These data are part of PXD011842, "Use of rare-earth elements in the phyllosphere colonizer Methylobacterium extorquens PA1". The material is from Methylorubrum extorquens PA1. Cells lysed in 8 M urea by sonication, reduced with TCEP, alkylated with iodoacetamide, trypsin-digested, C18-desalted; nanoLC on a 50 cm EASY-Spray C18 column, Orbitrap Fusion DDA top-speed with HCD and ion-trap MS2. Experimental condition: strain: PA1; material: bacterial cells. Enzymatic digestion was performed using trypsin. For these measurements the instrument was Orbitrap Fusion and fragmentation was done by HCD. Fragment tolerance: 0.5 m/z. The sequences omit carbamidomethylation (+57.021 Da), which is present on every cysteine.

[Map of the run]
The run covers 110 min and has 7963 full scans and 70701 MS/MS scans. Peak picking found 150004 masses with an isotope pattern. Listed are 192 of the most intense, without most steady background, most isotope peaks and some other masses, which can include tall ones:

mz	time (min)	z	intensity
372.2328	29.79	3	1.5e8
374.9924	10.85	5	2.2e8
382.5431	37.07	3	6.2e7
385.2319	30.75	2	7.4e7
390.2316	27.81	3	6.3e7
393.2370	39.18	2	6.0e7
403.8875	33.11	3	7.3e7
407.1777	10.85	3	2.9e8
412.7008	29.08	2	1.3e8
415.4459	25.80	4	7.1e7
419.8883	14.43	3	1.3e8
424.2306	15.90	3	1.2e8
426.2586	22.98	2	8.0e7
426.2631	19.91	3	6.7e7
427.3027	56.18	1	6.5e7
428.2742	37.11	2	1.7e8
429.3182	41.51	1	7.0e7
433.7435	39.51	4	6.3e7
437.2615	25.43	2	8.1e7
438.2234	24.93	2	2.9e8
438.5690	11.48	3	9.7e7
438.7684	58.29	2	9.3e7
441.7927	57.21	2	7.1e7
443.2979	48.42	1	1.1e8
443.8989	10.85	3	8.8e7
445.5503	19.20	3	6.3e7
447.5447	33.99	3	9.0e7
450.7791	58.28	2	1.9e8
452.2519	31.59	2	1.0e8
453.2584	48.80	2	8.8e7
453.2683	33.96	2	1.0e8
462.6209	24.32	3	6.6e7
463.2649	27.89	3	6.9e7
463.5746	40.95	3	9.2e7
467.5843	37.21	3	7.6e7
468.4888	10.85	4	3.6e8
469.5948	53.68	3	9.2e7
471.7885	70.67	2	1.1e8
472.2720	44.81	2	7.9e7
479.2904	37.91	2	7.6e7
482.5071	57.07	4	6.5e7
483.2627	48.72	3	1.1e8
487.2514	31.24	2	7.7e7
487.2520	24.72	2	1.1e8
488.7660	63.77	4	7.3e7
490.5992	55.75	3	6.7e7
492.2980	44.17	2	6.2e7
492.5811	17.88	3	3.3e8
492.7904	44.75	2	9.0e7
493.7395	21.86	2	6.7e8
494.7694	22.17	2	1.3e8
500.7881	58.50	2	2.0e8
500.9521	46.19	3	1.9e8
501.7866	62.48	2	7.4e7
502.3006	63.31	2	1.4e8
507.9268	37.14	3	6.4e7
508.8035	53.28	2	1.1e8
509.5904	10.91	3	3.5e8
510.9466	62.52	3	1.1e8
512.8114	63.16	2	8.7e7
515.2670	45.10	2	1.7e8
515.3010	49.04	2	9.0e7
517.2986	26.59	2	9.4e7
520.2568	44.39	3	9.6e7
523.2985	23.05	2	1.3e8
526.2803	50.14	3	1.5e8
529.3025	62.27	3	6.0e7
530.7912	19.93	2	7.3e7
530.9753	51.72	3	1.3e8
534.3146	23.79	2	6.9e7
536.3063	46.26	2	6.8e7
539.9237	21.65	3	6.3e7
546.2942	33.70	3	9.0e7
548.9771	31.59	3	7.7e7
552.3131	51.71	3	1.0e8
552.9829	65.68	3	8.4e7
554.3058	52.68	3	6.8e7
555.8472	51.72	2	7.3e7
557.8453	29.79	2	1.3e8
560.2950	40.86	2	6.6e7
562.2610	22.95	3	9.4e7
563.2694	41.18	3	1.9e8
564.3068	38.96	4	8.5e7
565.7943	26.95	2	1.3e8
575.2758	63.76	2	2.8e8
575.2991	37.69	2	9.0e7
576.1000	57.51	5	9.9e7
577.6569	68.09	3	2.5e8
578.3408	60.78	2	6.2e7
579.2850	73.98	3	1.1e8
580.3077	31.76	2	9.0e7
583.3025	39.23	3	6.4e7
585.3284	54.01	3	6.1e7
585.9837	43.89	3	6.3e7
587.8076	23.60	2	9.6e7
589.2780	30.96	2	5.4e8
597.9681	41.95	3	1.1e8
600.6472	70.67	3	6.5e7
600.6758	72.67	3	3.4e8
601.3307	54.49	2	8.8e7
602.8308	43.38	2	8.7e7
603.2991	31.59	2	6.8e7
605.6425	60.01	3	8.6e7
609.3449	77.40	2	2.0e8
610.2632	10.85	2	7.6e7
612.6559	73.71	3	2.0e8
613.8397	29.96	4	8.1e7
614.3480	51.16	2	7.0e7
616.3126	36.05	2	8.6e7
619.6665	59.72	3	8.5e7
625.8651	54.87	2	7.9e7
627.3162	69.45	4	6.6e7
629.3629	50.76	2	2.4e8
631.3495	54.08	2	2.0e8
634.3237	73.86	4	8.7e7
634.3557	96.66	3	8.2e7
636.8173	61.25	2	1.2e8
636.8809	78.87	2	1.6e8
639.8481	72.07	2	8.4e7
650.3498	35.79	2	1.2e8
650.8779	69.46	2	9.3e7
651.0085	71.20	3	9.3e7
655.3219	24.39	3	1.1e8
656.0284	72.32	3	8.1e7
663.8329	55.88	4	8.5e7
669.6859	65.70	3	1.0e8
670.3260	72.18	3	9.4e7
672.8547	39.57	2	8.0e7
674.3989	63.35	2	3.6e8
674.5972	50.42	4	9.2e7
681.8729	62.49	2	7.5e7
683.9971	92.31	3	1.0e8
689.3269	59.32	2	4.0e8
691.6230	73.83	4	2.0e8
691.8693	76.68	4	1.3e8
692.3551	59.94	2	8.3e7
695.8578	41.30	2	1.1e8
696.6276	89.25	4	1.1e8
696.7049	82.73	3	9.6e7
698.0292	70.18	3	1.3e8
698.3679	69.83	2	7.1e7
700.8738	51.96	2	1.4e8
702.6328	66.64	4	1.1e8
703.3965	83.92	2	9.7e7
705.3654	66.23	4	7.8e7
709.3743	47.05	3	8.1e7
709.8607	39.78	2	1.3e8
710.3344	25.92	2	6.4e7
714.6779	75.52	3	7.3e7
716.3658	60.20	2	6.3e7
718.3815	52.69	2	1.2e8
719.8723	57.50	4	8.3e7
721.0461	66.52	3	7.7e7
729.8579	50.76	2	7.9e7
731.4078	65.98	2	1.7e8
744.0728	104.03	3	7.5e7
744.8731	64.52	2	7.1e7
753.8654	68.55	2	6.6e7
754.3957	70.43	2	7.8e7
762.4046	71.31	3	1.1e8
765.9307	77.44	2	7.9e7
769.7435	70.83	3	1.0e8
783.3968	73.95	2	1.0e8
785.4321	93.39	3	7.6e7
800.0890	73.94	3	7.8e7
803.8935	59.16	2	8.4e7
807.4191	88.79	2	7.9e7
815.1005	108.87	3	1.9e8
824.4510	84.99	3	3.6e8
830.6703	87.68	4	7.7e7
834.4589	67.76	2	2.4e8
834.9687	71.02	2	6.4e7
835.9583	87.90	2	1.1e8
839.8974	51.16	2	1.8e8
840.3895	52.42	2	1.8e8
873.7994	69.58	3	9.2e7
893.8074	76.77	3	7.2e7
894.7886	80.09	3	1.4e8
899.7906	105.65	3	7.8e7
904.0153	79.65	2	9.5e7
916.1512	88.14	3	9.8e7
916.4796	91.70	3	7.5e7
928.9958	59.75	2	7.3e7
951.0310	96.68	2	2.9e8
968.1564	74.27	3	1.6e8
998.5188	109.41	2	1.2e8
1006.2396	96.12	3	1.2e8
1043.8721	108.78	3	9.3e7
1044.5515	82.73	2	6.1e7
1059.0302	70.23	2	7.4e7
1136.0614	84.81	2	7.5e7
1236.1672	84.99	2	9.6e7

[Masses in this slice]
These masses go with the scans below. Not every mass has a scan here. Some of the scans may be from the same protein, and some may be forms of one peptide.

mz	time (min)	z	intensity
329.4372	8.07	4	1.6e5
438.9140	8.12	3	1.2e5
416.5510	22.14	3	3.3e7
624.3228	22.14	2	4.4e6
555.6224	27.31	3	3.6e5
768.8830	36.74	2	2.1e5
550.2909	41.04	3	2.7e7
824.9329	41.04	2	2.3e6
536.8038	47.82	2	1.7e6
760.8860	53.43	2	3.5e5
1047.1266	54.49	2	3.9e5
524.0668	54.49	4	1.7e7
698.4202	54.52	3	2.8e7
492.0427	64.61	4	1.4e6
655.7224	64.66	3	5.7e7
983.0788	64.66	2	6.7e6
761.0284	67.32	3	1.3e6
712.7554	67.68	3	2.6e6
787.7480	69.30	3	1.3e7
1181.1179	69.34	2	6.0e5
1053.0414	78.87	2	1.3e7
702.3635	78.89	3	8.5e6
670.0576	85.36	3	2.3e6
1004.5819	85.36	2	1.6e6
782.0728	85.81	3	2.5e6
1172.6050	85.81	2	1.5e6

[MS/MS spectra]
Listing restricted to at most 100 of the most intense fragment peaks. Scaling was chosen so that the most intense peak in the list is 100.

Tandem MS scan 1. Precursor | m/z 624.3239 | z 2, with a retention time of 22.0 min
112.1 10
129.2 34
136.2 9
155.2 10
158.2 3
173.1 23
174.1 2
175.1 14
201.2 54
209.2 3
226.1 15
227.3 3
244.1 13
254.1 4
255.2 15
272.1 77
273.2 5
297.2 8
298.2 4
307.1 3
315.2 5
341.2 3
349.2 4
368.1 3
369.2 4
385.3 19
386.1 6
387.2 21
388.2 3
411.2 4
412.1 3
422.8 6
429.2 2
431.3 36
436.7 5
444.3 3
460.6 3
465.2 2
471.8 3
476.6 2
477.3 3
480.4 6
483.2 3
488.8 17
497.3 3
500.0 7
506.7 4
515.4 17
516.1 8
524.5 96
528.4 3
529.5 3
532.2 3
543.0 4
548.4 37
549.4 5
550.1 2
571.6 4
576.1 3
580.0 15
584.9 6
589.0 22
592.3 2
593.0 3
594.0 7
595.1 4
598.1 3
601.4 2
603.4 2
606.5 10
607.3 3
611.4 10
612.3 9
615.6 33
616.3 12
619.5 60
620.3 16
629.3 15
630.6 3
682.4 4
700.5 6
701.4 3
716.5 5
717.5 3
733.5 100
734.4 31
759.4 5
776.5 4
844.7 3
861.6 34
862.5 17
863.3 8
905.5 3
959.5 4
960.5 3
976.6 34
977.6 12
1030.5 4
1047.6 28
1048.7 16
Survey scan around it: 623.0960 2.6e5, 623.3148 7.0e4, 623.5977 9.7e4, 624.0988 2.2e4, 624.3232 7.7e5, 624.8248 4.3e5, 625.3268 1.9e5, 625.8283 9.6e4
Candidate sequences:
#1 AEADKNAYIPR, probability 99%
Source protein: Large ribosomal subunit protein uL5 (rplE, A0A1S1P4W9, Methylorubrum extorquens)
Ions assigned: [(175.1, "y1 +R"), (385.3, "y3 +IP"), (548.4, "y4 +Y"), (619.5, "y5 +A"), (733.5, "y6 +N"), (861.6, "y7 +K"), (431.3, "y7^2"), (976.6, "y8 +D"), (1047.6, "y9 +A"), (524.5, "y9^2"), (589.0, "y10^2 +E"), (201.2, "b2 +AE"), (387.2, "b4 +AD"), (629.3, "b6 +KN"), (700.5, "b7 +A"), (158.2, "y1-17"), (716.5, "y6-17"), (1030.5, "y9-17"), (580.0, "y10-18^2"), (369.2, "b4-18"), (497.3, "b5-18"), (611.4, "b6-18"), (682.4, "b7-18"), (173.1, "a2"), (244.1, "a3"), (255.2, "y2-17 or b3-17"), (272.1, "b3 or y2"), (488.8, "y8^2 or b9^2"), (515.4, "b5 or y9-18^2"), (615.6, "prec-18^2"), (136.2, "Y immonium"), (386.1, "y3+i"), (388.2, "b4+i"), (549.4, "y4+i"), (620.3, "y5+i"), (701.4, "b7+i"), (734.4, "y6+i"), (862.5, "y7+i"), (977.6, "y8+i"), (1048.7, "y9+i")]

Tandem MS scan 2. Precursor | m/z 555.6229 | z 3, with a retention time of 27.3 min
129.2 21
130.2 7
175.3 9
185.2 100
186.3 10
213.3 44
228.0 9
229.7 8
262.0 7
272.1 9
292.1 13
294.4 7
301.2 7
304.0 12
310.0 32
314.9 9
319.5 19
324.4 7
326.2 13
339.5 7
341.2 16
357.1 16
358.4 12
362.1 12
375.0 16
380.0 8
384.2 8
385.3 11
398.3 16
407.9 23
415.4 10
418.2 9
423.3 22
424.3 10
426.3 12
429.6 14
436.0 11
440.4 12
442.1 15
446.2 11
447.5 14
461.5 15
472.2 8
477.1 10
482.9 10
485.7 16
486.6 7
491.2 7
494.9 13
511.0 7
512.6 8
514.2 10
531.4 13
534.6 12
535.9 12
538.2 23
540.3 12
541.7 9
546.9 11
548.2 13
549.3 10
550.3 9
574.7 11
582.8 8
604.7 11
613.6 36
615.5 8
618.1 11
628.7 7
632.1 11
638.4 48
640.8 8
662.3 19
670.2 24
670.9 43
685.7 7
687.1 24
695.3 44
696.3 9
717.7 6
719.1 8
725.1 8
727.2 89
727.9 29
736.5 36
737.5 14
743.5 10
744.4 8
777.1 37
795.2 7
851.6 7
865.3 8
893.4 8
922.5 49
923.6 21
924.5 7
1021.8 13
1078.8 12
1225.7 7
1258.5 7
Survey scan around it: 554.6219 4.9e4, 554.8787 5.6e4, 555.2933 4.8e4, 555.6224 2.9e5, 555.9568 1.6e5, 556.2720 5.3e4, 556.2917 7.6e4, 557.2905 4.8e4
Candidate sequences:
#1 IVINM[+15.9949]GVGESTADSKK, probability 99%
Source protein: Large ribosomal subunit protein uL5 (rplE, A0A1S1P4W9, Methylorubrum extorquens)
Ions assigned: [(362.1, "y3 +SKK"), (548.2, "y5 +AD"), (736.5, "y7 +ST"), (865.3, "y8 +E"), (922.5, "y9 +G"), (1225.7, "y12 +M[+15.9949]GV"), (613.6, "y12^2"), (447.5, "y13^3 +N"), (727.2, "y14^2 +I"), (213.3, "b2 +IV"), (326.2, "b3 +I"), (440.4, "b4 +N"), (743.5, "b7 +M[+15.9949]GV"), (129.2, "y1-18"), (423.3, "b4-17"), (687.1, "b14-18^2"), (185.2, "a2"), (737.5, "y7+i"), (923.6, "y9+i")]

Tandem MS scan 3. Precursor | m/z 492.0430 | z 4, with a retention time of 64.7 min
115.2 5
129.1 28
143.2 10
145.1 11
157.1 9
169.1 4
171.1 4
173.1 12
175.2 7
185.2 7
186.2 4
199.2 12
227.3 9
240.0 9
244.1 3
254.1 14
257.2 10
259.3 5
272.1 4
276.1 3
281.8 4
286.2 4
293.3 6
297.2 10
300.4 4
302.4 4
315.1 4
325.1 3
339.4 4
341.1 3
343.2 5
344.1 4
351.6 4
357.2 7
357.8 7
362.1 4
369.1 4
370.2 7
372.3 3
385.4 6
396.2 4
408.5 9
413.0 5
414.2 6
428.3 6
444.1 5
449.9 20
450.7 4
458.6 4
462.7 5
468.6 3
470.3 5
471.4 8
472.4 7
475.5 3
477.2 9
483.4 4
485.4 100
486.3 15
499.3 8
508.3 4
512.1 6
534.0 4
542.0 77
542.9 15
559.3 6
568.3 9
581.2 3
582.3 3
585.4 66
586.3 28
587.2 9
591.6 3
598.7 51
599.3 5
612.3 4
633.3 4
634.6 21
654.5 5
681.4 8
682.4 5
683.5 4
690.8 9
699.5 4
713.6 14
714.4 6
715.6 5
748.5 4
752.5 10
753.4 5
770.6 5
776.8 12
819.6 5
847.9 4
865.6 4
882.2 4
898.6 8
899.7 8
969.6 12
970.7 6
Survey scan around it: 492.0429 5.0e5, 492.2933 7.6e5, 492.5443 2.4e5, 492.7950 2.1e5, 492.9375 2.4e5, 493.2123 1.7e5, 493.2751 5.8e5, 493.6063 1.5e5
Candidate sequences:
#1 ATVAAGDLALIAGQKPVITR, probability 99%
Source protein: Large ribosomal subunit protein uL5 (rplE, A0A1S1P4W9, Methylorubrum extorquens)
Ions assigned: [(175.2, "y1 +R"), (276.1, "y2 +T"), (585.4, "y5 +PVI"), (713.6, "y6 +K"), (898.6, "y8 +GQ"), (449.9, "y8^2"), (969.6, "y9 +A"), (485.4, "y9^2"), (542.0, "y10^2 +I"), (776.8, "y15^2"), (173.1, "b2 +AT"), (272.1, "b3 +V"), (343.2, "b4 +A"), (414.2, "b5 +A"), (157.1, "y1-18"), (372.3, "y3-17"), (470.3, "y4-18"), (254.1, "b3-18"), (396.2, "b5-18"), (568.3, "b7-18"), (145.1, "a2"), (598.7, "y11^2 or y18^3"), (690.8, "y13^2 or b15^2"), (714.4, "y6+i"), (970.7, "y9+i")]

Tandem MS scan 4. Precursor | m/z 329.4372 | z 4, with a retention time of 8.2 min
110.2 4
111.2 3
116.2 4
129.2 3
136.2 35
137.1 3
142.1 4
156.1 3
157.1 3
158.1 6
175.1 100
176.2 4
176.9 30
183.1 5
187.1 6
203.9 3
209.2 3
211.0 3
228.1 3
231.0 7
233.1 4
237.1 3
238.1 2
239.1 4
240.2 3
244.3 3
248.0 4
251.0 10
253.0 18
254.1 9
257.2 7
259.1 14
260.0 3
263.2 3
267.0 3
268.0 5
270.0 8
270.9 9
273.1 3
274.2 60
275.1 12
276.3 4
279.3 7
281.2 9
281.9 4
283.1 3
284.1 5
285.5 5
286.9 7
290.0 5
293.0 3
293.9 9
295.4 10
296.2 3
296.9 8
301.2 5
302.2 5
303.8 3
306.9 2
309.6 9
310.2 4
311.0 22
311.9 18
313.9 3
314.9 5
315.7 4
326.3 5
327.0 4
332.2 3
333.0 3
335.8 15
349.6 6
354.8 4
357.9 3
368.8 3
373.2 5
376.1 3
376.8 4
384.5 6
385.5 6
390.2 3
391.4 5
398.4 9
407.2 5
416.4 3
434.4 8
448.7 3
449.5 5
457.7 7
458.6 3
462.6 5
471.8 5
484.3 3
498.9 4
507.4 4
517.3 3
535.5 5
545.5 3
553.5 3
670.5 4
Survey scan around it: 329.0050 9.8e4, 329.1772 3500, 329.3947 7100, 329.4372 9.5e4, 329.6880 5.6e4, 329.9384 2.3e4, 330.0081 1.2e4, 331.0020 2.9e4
Candidate sequences:
#1 LRKHYDEVVR, probability 99%
Source protein: Large ribosomal subunit protein uL5 (rplE, A0A1S1P4W9, Methylorubrum extorquens)
Ions assigned: [(175.1, "y1 +R"), (274.2, "y2 +V"), (373.2, "y3 +V"), (309.6, "y5^2 +DE"), (270.0, "b2 +LR"), (253.0, "b2-17"), (398.4, "b3 or b6-18^2"), (136.2, "Y immonium")]

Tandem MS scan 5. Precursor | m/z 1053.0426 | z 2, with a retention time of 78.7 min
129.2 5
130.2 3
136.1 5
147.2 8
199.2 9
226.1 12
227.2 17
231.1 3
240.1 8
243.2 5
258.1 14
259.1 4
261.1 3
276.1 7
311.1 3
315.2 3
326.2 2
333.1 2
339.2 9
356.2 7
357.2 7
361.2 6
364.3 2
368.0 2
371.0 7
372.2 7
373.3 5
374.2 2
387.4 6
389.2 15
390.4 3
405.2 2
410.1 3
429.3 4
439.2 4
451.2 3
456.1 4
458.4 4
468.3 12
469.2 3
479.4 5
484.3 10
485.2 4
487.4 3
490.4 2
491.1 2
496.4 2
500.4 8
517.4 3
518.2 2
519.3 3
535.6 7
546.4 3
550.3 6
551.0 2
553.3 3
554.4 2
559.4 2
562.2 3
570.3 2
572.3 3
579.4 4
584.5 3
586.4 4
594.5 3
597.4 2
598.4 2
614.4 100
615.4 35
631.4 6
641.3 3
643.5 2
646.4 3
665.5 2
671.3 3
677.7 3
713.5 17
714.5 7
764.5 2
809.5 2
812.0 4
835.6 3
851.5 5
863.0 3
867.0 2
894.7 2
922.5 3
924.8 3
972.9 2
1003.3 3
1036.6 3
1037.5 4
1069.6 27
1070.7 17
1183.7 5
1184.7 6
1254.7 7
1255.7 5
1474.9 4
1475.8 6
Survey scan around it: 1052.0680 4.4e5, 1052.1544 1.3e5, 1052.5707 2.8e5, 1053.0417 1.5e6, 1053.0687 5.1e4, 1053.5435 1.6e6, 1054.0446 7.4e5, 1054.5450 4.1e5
Candidate sequences:
#1 LIEQFGYANPMQVPQIEK, probability 99%
Source protein: Large ribosomal subunit protein uL5 (rplE, A0A1S1P4W9, Methylorubrum extorquens)
Ions assigned: [(147.2, "y1 +K"), (276.1, "y2 +E"), (389.2, "y3 +I"), (517.4, "y4 +Q"), (614.4, "y5 +P"), (713.5, "y6 +V"), (1069.6, "y9 +PMQ"), (1183.7, "y10 +N"), (1254.7, "y11 +A"), (227.2, "b2 +LI"), (356.2, "b3 +E"), (484.3, "b4 +Q"), (631.4, "b5 +F"), (851.5, "b7 +GY"), (922.5, "b8 +A"), (1036.6, "b9 +N"), (129.2, "y1-18"), (258.1, "y2-18"), (500.4, "y4-17"), (339.2, "b3-17"), (671.3, "b6-17"), (199.2, "a2"), (136.1, "Y immonium"), (390.4, "y3+i"), (615.4, "y5+i"), (714.5, "y6+i"), (1070.7, "y9+i"), (1255.7, "y11+i")]

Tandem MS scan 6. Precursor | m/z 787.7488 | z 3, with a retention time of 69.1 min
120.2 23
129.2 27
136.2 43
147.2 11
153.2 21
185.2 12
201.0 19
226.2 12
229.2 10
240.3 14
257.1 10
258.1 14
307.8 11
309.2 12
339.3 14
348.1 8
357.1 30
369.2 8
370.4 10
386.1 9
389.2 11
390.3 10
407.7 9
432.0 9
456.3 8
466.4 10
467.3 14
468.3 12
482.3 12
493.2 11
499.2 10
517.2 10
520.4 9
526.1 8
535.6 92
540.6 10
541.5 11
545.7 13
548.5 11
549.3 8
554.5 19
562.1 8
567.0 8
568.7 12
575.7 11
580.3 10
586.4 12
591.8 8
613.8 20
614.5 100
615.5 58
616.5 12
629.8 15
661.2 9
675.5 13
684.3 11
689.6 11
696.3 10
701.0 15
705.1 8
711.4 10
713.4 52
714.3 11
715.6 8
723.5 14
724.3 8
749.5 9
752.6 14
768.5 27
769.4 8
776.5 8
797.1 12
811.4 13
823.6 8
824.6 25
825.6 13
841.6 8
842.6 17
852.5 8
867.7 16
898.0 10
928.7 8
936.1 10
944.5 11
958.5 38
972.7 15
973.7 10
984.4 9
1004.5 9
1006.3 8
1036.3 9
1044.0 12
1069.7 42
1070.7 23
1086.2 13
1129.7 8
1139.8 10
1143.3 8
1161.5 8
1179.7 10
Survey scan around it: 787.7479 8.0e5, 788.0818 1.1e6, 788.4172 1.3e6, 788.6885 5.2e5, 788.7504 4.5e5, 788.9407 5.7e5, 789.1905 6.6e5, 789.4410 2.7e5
Against scan 5, this peptide measures about 256.15 Da heavier. Shared peaks include that scan's y1, y3, y4, y5, y6 and y9.
Candidate sequences:
#1 QKLIEQFGYANPMQVPQIEK, probability 99%
Source protein: Large ribosomal subunit protein uL5 (rplE, A0A1S1P4W9, Methylorubrum extorquens)
Ions assigned: [(147.2, "y1 +K"), (389.2, "y3 +IE"), (517.2, "y4 +Q"), (614.5, "y5 +P"), (713.4, "y6 +V"), (357.1, "y6^2"), (841.6, "y7 +Q"), (972.7, "y8 +M"), (1069.7, "y9 +P"), (535.6, "y9^2"), (811.4, "y14^2"), (257.1, "b2 +QK"), (370.4, "b3 +L"), (944.5, "b8"), (554.5, "b9^2 +Y"), (823.6, "y7-18"), (240.3, "b2-17"), (466.4, "b4-17"), (723.5, "b6-17"), (129.2, "b2^2 or y1-18"), (120.2, "F immonium"), (136.2, "Y immonium"), (714.3, "y6+i"), (973.7, "y8+i"), (1070.7, "y9+i")]

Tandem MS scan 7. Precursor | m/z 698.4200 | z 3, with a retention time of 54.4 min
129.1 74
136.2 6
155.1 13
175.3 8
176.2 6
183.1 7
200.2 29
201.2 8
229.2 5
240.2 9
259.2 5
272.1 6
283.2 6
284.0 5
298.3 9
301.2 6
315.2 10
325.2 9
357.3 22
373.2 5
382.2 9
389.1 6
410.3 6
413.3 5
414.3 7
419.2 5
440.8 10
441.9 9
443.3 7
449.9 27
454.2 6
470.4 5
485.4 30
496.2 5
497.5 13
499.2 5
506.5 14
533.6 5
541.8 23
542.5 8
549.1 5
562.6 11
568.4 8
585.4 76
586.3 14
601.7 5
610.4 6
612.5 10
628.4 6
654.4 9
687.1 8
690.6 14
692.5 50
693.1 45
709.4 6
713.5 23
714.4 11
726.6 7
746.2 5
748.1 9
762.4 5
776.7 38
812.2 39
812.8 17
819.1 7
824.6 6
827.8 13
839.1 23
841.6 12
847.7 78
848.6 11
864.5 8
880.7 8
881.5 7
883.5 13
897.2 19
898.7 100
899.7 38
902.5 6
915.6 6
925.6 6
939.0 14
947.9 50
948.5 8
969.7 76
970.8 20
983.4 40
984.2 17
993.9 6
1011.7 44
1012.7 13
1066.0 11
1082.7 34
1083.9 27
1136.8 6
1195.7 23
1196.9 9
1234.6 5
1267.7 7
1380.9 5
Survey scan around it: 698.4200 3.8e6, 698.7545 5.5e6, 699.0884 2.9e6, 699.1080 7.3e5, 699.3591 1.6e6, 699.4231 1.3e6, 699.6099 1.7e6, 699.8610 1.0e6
Against scan 3, this peptide measures about 128.10 Da heavier. The peaks in common include scan 3's y1, y5, y6, y8, y9, y9^2 and y15^2. Moved by the same mass: scan 3's b2 to 301.2 (b3 here).
Candidate sequences:
#1 KATVAAGDLALIAGQKPVITR, probability 99%
Source protein: Large ribosomal subunit protein uL5 (rplE, A0A1S1P4W9, Methylorubrum extorquens)
Ions assigned: [(175.3, "y1 +R"), (585.4, "y5"), (713.5, "y6 +K"), (357.3, "y6^2"), (841.6, "y7 +Q"), (898.7, "y8 +G"), (969.7, "y9 +A"), (485.4, "y9^2"), (1082.7, "y10 +I"), (690.6, "y13^2 +LAL"), (748.1, "y14^2 +D"), (776.7, "y15^2 +G"), (812.2, "y16^2 +A"), (847.7, "y17^2 +A"), (897.2, "y18^2 +V"), (947.9, "y19^2 +T"), (983.4, "y20^2 +A"), (200.2, "b2 +KA"), (301.2, "b3 +T"), (414.3, "b9^2"), (1011.7, "b11 +AL"), (506.5, "b11^2"), (1380.9, "b15"), (259.2, "y2-17"), (470.4, "y4-18"), (568.4, "y5-17"), (824.6, "y7-17"), (183.1, "b2-17"), (283.2, "b3-18"), (497.5, "b11-18^2"), (449.9, "b10^2 or y8^2"), (541.8, "y10^2 or y16^3"), (1195.7, "b13 or y11"), (692.5, "prec-18^3"), (586.3, "y5+i"), (899.7, "y8+i"), (970.8, "y9+i"), (1012.7, "b11+i"), (1083.9, "y10+i")]

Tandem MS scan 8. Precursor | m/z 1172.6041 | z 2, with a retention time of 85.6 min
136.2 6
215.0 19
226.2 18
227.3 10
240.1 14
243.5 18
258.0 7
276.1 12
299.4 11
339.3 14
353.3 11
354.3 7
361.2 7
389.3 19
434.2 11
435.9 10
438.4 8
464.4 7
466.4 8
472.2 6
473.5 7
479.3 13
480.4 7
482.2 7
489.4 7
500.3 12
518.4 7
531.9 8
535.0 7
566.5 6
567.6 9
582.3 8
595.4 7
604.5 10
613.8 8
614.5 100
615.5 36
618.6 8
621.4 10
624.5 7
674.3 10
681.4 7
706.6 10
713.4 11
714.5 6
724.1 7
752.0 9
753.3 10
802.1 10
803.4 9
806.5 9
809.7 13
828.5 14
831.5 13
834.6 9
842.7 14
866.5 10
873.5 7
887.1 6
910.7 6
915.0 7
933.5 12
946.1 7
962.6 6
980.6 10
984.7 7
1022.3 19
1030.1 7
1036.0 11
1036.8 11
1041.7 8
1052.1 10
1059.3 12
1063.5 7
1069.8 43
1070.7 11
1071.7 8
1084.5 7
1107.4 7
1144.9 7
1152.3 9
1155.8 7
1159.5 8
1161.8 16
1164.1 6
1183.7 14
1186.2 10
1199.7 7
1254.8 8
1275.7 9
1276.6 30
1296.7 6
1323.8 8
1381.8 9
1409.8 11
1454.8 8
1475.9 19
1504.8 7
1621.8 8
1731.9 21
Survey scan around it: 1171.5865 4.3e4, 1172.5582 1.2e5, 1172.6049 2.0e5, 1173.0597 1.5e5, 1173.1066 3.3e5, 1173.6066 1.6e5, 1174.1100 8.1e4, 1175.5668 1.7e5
Relative to scan 6, the neutral mass is about 17.03 Da lighter. The peaks in common include scan 6's y3, y5, y6 and y9. Moved by the same mass: that scan's b2 to 240.1, b3 to 353.3.
Candidate sequences:
#1 [-17.0265]-QKLIEQFGYANPMQVPQIEK, probability 99%
Source protein: Large ribosomal subunit protein uL5 (rplE, A0A1S1P4W9, Methylorubrum extorquens)
Ions assigned: [(276.1, "y2 +EK"), (389.3, "y3 +I"), (614.5, "y5 +PQ"), (713.4, "y6 +V"), (1069.8, "y9 +PMQ"), (1183.7, "y10 +N"), (1254.8, "y11 +A"), (1621.8, "y14 +FGY"), (240.1, "b2 +[-17.0265]-QK"), (353.3, "b3 +L"), (466.4, "b4 +I"), (595.4, "b5 +E"), (1161.8, "b10"), (1275.7, "b11 +N"), (500.3, "y4-17"), (1731.9, "y15-18"), (706.6, "b6-17"), (910.7, "b8-17"), (438.4, "a4"), (136.2, "Y immonium"), (615.5, "y5+i"), (714.5, "y6+i"), (1070.7, "y9+i")]

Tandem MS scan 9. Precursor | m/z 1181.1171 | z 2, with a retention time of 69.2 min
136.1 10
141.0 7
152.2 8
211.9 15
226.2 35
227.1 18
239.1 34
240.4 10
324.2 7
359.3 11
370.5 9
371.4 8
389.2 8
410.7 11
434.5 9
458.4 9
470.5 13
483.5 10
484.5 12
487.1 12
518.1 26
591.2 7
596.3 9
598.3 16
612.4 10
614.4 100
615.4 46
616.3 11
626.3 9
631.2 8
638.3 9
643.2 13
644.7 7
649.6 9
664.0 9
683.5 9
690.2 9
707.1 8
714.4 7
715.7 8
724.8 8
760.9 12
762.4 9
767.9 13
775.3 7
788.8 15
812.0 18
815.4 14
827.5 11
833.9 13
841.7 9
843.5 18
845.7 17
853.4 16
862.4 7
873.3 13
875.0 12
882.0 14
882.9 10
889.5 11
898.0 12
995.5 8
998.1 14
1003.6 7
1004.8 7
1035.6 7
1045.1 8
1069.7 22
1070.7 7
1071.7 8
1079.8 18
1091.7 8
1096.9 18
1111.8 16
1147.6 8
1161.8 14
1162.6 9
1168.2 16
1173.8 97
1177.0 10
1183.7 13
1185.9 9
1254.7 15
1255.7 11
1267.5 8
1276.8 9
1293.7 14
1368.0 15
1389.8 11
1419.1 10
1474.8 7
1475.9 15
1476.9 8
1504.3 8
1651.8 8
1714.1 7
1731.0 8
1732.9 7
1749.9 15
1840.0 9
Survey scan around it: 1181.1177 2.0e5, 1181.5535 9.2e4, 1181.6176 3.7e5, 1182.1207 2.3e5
Same neutral mass as scan 6, in a different charge state and at about the same time. The peaks in common include that scan's b3, y3, y5, y7 and y9.
Candidate sequences:
#1 QKLIEQFGYANPMQVPQIEK, probability 99%
Source protein: Large ribosomal subunit protein uL5 (rplE, A0A1S1P4W9, Methylorubrum extorquens)
Ions assigned: [(389.2, "y3 +IEK"), (614.4, "y5 +PQ"), (841.7, "y7 +QV"), (1069.7, "y9 +PM"), (1183.7, "y10 +N"), (1254.7, "y11 +A"), (1474.8, "y13 +GY"), (1749.9, "y15 +QF"), (370.5, "b3 +QKL"), (483.5, "b4 +I"), (612.4, "b5 +E"), (1389.8, "b12"), (1732.9, "y15-17"), (239.1, "b2-18"), (1731.0, "b15-17"), (136.1, "Y immonium"), (615.4, "y5+i"), (1070.7, "y9+i"), (1255.7, "y11+i")]

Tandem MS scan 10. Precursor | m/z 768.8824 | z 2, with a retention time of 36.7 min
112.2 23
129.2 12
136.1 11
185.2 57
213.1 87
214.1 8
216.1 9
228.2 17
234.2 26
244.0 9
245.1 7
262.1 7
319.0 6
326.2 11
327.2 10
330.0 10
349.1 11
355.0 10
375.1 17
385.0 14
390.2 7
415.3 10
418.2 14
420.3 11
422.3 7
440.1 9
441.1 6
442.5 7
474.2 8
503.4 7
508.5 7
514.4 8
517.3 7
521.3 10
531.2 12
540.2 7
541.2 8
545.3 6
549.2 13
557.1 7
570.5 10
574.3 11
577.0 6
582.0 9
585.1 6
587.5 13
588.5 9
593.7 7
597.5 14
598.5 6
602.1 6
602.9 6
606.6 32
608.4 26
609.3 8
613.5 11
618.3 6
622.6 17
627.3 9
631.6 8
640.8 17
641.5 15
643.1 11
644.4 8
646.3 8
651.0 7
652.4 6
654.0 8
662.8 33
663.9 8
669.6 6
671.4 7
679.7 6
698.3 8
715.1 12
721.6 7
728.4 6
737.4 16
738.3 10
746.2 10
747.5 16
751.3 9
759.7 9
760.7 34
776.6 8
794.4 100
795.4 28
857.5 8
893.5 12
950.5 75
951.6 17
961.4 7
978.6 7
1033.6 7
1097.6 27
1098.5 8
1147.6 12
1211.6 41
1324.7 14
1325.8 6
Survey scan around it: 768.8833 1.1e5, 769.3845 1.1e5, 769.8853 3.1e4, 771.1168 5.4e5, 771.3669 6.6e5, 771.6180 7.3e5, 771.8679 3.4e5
Against scan 2, this peptide measures about 128.10 Da lighter. Shared peaks include that scan's b2. Shifted by that mass: scan 2's y3 to 234.2 (y2 here), y5 to 420.3 (y4 here), y7 to 608.4 (y6 here), y8 to 737.4 (y7 here), y9 to 794.4 (y8 here).
Candidate sequences:
#1 IVINM[+15.9949]GVGESTADSK, probability 99%
Source protein: Large ribosomal subunit protein uL5 (rplE, A0A1S1P4W9, Methylorubrum extorquens)
Ions assigned: [(234.2, "y2 +SK"), (349.1, "y3 +D"), (420.3, "y4 +A"), (521.3, "y5 +T"), (608.4, "y6 +S"), (737.4, "y7 +E"), (794.4, "y8 +G"), (893.5, "y9 +V"), (950.5, "y10 +G"), (1097.6, "y11 +M[+15.9949]"), (1211.6, "y12 +N"), (606.6, "y12^2"), (1324.7, "y13 +I"), (662.8, "y13^2"), (213.1, "b2 +IV"), (587.5, "b5 +INM[+15.9949]"), (644.4, "b6 +G"), (129.2, "y1-18"), (503.4, "y5-18"), (422.3, "b4-18"), (627.3, "b6-17"), (185.2, "a2"), (609.3, "y6+i"), (738.3, "y7+i"), (795.4, "y8+i"), (951.6, "y10+i"), (1098.5, "y11+i"), (1325.8, "y13+i")]

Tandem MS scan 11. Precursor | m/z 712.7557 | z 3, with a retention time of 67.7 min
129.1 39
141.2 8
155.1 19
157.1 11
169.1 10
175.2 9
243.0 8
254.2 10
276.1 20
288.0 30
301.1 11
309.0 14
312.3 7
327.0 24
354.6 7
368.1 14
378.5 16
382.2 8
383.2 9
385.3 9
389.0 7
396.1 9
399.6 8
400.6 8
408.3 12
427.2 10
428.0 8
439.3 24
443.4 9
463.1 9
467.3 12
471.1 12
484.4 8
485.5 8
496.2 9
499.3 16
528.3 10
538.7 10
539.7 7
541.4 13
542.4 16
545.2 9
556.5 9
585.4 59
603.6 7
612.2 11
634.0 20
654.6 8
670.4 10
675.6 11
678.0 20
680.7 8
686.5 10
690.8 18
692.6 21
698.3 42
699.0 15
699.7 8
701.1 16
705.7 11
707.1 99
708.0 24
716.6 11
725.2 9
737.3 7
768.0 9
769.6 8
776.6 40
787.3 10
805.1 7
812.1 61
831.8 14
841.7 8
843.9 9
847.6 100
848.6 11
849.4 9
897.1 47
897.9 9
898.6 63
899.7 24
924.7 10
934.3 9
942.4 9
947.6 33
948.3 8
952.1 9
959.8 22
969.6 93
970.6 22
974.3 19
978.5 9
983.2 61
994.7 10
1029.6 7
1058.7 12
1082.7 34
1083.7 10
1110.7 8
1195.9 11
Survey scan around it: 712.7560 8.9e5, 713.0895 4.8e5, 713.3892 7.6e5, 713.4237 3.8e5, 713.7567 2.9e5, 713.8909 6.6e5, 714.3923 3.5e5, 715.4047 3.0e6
Against scan 7, this peptide measures about 43.01 Da heavier. Recurring here: scan 7's y9, y10, y13^2, y16^2, y17^2, y18^2, y19^2 and y20^2.
Candidate sequences:
#1 K[+43.0058]ATVAAGDLALIAGQKPVITR, probability 85%
#2 something unlisted, probability 15%
Source protein: Large ribosomal subunit protein uL5 (rplE, A0A1S1P4W9, Methylorubrum extorquens)
Ions assigned: [(175.2, "y1 +R"), (276.1, "y2 +T"), (585.4, "y5 +PVI"), (841.7, "y7 +QK"), (898.6, "y8 +G"), (969.6, "y9 +A"), (1082.7, "y10 +I"), (1195.9, "y11 +L"), (399.6, "y11^3"), (634.0, "y12^2 +A"), (690.8, "y13^2 +L"), (812.1, "y16^2 +AGD"), (847.6, "y17^2 +A"), (897.1, "y18^2 +V"), (947.6, "y19^2 +T"), (983.2, "y20^2 +A"), (443.4, "b4"), (157.1, "y1-18"), (776.6, "y15^2 or b16^2"), (707.1, "prec-18^3"), (899.7, "y8+i"), (970.6, "y9+i"), (1083.7, "y10+i")]

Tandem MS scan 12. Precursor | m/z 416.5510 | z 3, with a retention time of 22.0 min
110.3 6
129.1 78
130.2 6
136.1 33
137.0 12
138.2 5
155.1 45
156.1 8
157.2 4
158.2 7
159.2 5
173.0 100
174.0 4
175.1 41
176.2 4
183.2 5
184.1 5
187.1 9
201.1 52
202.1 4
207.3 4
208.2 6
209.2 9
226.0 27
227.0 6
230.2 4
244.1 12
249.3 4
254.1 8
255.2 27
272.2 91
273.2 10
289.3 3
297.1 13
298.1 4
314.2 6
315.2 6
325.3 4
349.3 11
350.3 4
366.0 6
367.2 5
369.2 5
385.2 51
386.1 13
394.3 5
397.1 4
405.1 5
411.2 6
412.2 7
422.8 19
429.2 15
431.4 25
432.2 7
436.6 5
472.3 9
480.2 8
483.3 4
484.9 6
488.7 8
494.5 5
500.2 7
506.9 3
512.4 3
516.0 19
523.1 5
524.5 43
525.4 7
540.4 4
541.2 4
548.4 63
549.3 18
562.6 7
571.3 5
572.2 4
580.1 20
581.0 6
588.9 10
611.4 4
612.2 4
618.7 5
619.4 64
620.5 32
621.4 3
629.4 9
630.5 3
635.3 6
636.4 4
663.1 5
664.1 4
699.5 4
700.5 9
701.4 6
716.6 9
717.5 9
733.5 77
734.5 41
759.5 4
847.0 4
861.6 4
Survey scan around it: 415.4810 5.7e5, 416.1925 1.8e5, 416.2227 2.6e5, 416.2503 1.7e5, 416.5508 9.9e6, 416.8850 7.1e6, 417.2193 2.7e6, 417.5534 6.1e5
The same neutral mass as scan 1, at another charge and at about the same time. Recurring here: scan 1's y1, y3, y4, y5, y6, y7^2, y9^2 and y10^2.
Candidate sequences:
#1 AEADKNAYIPR, probability 99%
Source protein: Large ribosomal subunit protein uL5 (rplE, A0A1S1P4W9, Methylorubrum extorquens)
Ions assigned: [(175.1, "y1 +R"), (385.2, "y3 +IP"), (548.4, "y4 +Y"), (619.4, "y5 +A"), (733.5, "y6 +N"), (431.4, "y7^2 +K"), (524.5, "y9^2 +AD"), (588.9, "y10^2 +E"), (201.1, "b2 +AE"), (629.4, "b6"), (700.5, "b7 +A"), (369.2, "b4-18"), (173.0, "a2"), (244.1, "a3"), (254.1, "b3-18 or y2-18"), (255.2, "y2-17 or b3-17"), (272.2, "y2 or b3"), (488.7, "b9^2 or y8^2"), (136.1, "Y immonium"), (386.1, "y3+i"), (549.3, "y4+i"), (620.5, "y5+i"), (630.5, "b6+i"), (734.5, "y6+i")]

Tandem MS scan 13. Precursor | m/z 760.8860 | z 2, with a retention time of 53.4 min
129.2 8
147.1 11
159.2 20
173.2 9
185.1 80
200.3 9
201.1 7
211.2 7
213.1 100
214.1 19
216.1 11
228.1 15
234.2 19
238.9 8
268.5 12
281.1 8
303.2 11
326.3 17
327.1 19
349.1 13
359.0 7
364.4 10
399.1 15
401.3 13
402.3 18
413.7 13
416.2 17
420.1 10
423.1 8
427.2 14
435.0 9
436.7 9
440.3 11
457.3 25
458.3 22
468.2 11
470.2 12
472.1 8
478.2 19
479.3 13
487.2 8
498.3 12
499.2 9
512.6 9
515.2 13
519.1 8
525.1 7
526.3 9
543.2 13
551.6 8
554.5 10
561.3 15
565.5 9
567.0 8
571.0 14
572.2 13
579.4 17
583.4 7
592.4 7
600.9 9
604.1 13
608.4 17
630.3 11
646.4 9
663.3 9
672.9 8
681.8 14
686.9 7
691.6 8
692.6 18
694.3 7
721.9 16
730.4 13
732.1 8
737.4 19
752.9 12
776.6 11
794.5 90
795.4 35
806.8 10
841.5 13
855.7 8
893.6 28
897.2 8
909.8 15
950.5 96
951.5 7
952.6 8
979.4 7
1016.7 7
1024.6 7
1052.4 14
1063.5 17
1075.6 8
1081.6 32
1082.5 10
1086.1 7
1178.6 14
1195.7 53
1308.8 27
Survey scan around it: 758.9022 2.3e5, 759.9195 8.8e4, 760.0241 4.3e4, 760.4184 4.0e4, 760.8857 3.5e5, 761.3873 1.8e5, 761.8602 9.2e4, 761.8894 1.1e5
Relative to scan 10, this peptide measures about 15.99 Da lighter. Shared peaks include scan 10's y2, y3, y4, y6, y7, y8, y9 and y10. Shifted by that mass: that scan's y11 to 1081.6, y12 to 1195.7, y13 to 1308.8.
Candidate sequences:
#1 IVINMGVGESTADSK, probability 99%
Source protein: Large ribosomal subunit protein uL5 (rplE, A0A1S1P4W9, Methylorubrum extorquens)
Ions assigned: [(147.1, "y1 +K"), (234.2, "y2 +S"), (349.1, "y3 +D"), (420.1, "y4 +A"), (608.4, "y6 +ST"), (737.4, "y7 +E"), (794.5, "y8 +G"), (893.6, "y9 +V"), (950.5, "y10 +G"), (1081.6, "y11 +M"), (1195.7, "y12 +N"), (1308.8, "y13 +I"), (213.1, "b2 +IV"), (326.3, "b3 +I"), (440.3, "b4 +N"), (129.2, "y1-18"), (402.3, "y4-18"), (423.1, "b4-17"), (185.1, "a2"), (795.4, "y8+i"), (951.5, "y10+i"), (1082.5, "y11+i")]

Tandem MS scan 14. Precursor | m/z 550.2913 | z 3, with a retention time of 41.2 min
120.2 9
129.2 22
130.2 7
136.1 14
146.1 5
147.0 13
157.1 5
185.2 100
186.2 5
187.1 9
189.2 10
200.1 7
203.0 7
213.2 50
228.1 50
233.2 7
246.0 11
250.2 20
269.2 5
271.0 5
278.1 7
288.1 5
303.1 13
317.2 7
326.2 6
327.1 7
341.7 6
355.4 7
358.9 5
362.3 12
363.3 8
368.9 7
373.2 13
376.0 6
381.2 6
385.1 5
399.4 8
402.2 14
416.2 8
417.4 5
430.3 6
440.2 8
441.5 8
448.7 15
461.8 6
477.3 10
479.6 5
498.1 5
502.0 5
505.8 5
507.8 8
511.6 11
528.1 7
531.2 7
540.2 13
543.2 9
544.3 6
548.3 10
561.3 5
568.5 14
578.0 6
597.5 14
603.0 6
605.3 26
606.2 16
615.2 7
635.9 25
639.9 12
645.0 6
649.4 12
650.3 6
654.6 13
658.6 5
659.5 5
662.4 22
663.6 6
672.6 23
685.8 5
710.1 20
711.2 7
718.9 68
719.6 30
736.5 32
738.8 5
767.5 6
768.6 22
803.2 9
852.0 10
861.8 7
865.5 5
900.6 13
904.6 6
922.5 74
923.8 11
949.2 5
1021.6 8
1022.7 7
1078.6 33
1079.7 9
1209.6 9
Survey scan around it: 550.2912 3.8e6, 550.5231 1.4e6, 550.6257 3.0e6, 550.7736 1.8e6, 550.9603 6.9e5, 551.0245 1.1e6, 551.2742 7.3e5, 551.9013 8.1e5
Relative to scan 2, this peptide measures about 15.99 Da lighter. Shared peaks include that scan's b2, b3, b4, y3, y5, y7, y8 and y9. Shifted by that mass, divided by the ion's charge: scan 2's y12 to 1209.6, y12^2 to 605.3, y14^2 to 718.9.
Candidate sequences:
#1 IVINMGVGESTADSKK, probability 99%
Source protein: Large ribosomal subunit protein uL5 (rplE, A0A1S1P4W9, Methylorubrum extorquens)
Ions assigned: [(147.0, "y1 +K"), (362.3, "y3 +SK"), (477.3, "y4 +D"), (548.3, "y5 +A"), (649.4, "y6 +T"), (736.5, "y7 +S"), (865.5, "y8 +E"), (922.5, "y9 +G"), (461.8, "y9^2"), (1021.6, "y10 +V"), (511.6, "y10^2"), (1078.6, "y11 +G"), (540.2, "y11^2"), (1209.6, "y12 +M"), (605.3, "y12^2"), (662.4, "y13^2 +N"), (718.9, "y14^2 +I"), (768.6, "y15^2 +V"), (213.2, "b2 +IV"), (326.2, "b3 +I"), (440.2, "b4 +N"), (129.2, "y1-18"), (710.1, "y14-18^2"), (185.2, "a2"), (650.3, "y6+i"), (1022.7, "y10+i"), (1079.7, "y11+i")]

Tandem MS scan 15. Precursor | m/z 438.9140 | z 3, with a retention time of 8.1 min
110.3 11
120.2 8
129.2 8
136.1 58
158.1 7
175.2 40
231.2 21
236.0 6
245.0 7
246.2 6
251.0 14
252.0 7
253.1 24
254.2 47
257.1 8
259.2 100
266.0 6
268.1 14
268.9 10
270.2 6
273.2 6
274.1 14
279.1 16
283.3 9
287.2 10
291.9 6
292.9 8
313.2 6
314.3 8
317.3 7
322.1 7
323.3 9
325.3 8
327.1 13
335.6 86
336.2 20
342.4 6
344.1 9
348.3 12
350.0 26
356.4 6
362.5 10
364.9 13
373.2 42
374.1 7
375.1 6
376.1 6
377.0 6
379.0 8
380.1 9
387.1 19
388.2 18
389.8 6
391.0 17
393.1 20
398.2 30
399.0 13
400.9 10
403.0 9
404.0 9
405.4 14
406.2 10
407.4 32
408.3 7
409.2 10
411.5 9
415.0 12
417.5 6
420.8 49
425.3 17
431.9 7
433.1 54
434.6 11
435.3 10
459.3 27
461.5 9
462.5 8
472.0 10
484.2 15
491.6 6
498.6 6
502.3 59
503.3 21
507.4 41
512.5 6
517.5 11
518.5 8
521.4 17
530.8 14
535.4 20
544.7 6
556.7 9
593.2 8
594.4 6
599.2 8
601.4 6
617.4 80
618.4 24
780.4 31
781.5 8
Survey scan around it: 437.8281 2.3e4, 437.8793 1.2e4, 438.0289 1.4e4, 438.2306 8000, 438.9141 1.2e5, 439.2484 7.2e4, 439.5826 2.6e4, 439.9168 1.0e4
Candidate sequences:
#1 LRKHYDEVVR, probability 99%
Source protein: Large ribosomal subunit protein uL5 (rplE, A0A1S1P4W9, Methylorubrum extorquens)
Ions assigned: [(175.2, "y1 +R"), (373.2, "y3 +VV"), (502.3, "y4 +E"), (617.4, "y5 +D"), (780.4, "y6 +Y"), (391.0, "y6^2"), (459.3, "y7^2 +H"), (601.4, "y9^2 +RK"), (535.4, "b4"), (350.0, "b5^2 +Y"), (407.4, "b6^2 +D"), (472.0, "b7^2 +E"), (521.4, "b8^2 +V"), (158.1, "y1-17"), (507.4, "a4"), (433.1, "prec-18^3"), (136.1, "Y immonium"), (374.1, "y3+i"), (503.3, "y4+i"), (618.4, "y5+i"), (781.5, "y6+i")]

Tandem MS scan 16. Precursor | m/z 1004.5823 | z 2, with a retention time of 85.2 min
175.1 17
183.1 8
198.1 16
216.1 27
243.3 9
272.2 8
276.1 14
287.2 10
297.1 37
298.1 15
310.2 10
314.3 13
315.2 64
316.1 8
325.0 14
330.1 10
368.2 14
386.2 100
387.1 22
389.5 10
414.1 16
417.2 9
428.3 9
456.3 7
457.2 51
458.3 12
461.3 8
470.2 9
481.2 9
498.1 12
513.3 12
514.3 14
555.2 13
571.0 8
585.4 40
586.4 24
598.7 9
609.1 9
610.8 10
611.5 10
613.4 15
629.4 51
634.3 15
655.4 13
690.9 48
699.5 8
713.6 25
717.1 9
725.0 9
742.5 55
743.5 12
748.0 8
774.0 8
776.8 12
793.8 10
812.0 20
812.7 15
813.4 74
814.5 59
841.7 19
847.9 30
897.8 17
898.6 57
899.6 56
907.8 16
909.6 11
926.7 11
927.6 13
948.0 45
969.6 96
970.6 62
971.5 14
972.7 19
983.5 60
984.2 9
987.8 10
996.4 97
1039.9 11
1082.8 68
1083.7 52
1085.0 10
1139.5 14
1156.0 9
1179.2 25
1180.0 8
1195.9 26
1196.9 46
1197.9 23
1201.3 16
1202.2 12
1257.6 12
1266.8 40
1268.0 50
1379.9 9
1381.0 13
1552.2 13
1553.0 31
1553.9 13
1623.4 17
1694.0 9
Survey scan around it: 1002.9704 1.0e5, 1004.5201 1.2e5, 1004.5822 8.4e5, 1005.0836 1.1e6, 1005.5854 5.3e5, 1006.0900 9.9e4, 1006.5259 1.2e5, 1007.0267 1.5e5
Compared with scan 3, this peptide measures about 43.01 Da heavier. Shared peaks include scan 3's y1, y2, y5, y6, y8, y9 and y15^2. Moved by the same mass: that scan's b2 to 216.1, b3 to 315.2, b4 to 386.2, b5 to 457.2.
Candidate sequences:
#1 [+43.0058]-ATVAAGDLALIAGQKPVITR, probability 90%
Source protein: Large ribosomal subunit protein uL5 (rplE, A0A1S1P4W9, Methylorubrum extorquens)
Ions assigned: [(175.1, "y1 +R"), (276.1, "y2 +T"), (389.5, "y3 +I"), (585.4, "y5 +PV"), (713.6, "y6 +K"), (841.7, "y7 +Q"), (898.6, "y8 +G"), (969.6, "y9 +A"), (1082.8, "y10 +I"), (1195.9, "y11 +L"), (598.7, "y11^2"), (1266.8, "y12 +A"), (1379.9, "y13 +L"), (690.9, "y13^2"), (748.0, "y14^2 +D"), (1552.2, "y15 +G"), (776.8, "y15^2"), (1694.0, "y17 +AA"), (847.9, "y17^2"), (948.0, "y19^2 +TV"), (216.1, "b2 +[+43.0058]-AT"), (315.2, "b3 +V"), (386.2, "b4 +A"), (457.2, "b5 +A"), (514.3, "b6 +G"), (629.4, "b7 +D"), (742.5, "b8 +L"), (813.4, "b9 +A"), (926.7, "b10 +L"), (198.1, "b2-18"), (297.1, "b3-18"), (368.2, "b4-18"), (287.2, "a3"), (996.4, "prec-17^2"), (387.1, "b4+i"), (458.3, "b5+i"), (743.5, "b8+i"), (970.6, "y9+i"), (1083.7, "y10+i")]

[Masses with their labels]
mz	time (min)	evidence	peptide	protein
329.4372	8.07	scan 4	LRKHYDEVVR	rplE
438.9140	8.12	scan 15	LRKHYDEVVR	rplE
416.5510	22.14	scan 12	AEADKNAYIPR	rplE
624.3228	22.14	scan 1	AEADKNAYIPR	rplE
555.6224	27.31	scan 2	IVINM[+15.9949]GVGESTADSKK	rplE
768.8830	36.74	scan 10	IVINM[+15.9949]GVGESTADSK	rplE
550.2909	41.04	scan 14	IVINMGVGESTADSKK	rplE
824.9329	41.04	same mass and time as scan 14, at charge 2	IVINMGVGESTADSKK	rplE
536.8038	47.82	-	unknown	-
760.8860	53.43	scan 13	IVINMGVGESTADSK	rplE
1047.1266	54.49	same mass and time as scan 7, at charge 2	KATVAAGDLALIAGQKPVITR	rplE
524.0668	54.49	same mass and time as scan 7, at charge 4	KATVAAGDLALIAGQKPVITR	rplE
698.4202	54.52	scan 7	KATVAAGDLALIAGQKPVITR	rplE
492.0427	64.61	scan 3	ATVAAGDLALIAGQKPVITR	rplE
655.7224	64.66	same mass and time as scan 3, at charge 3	ATVAAGDLALIAGQKPVITR	rplE
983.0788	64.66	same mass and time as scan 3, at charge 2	ATVAAGDLALIAGQKPVITR	rplE
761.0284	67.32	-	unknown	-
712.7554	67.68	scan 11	K[+43.0058]ATVAAGDLALIAGQKPVITR	rplE
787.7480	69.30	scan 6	QKLIEQFGYANPMQVPQIEK	rplE
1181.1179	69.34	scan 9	QKLIEQFGYANPMQVPQIEK	rplE
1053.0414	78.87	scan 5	LIEQFGYANPMQVPQIEK	rplE
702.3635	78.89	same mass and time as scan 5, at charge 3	LIEQFGYANPMQVPQIEK	rplE
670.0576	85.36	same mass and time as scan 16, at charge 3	[+43.0058]-ATVAAGDLALIAGQKPVITR	rplE
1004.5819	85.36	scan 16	[+43.0058]-ATVAAGDLALIAGQKPVITR	rplE
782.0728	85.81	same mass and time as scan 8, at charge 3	[-17.0265]-QKLIEQFGYANPMQVPQIEK	rplE
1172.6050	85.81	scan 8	[-17.0265]-QKLIEQFGYANPMQVPQIEK	rplE

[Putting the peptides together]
- Scans 1, 2, 3, 4, 5, 6, 7, 8, 9, 10, 11, 12, 13, 14, 15 and 16: 8 peptides of Large ribosomal subunit protein uL5 (rplE, A0A1S1P4W9, Methylorubrum extorquens). These scans cover residues 2-78 of its 188 residues.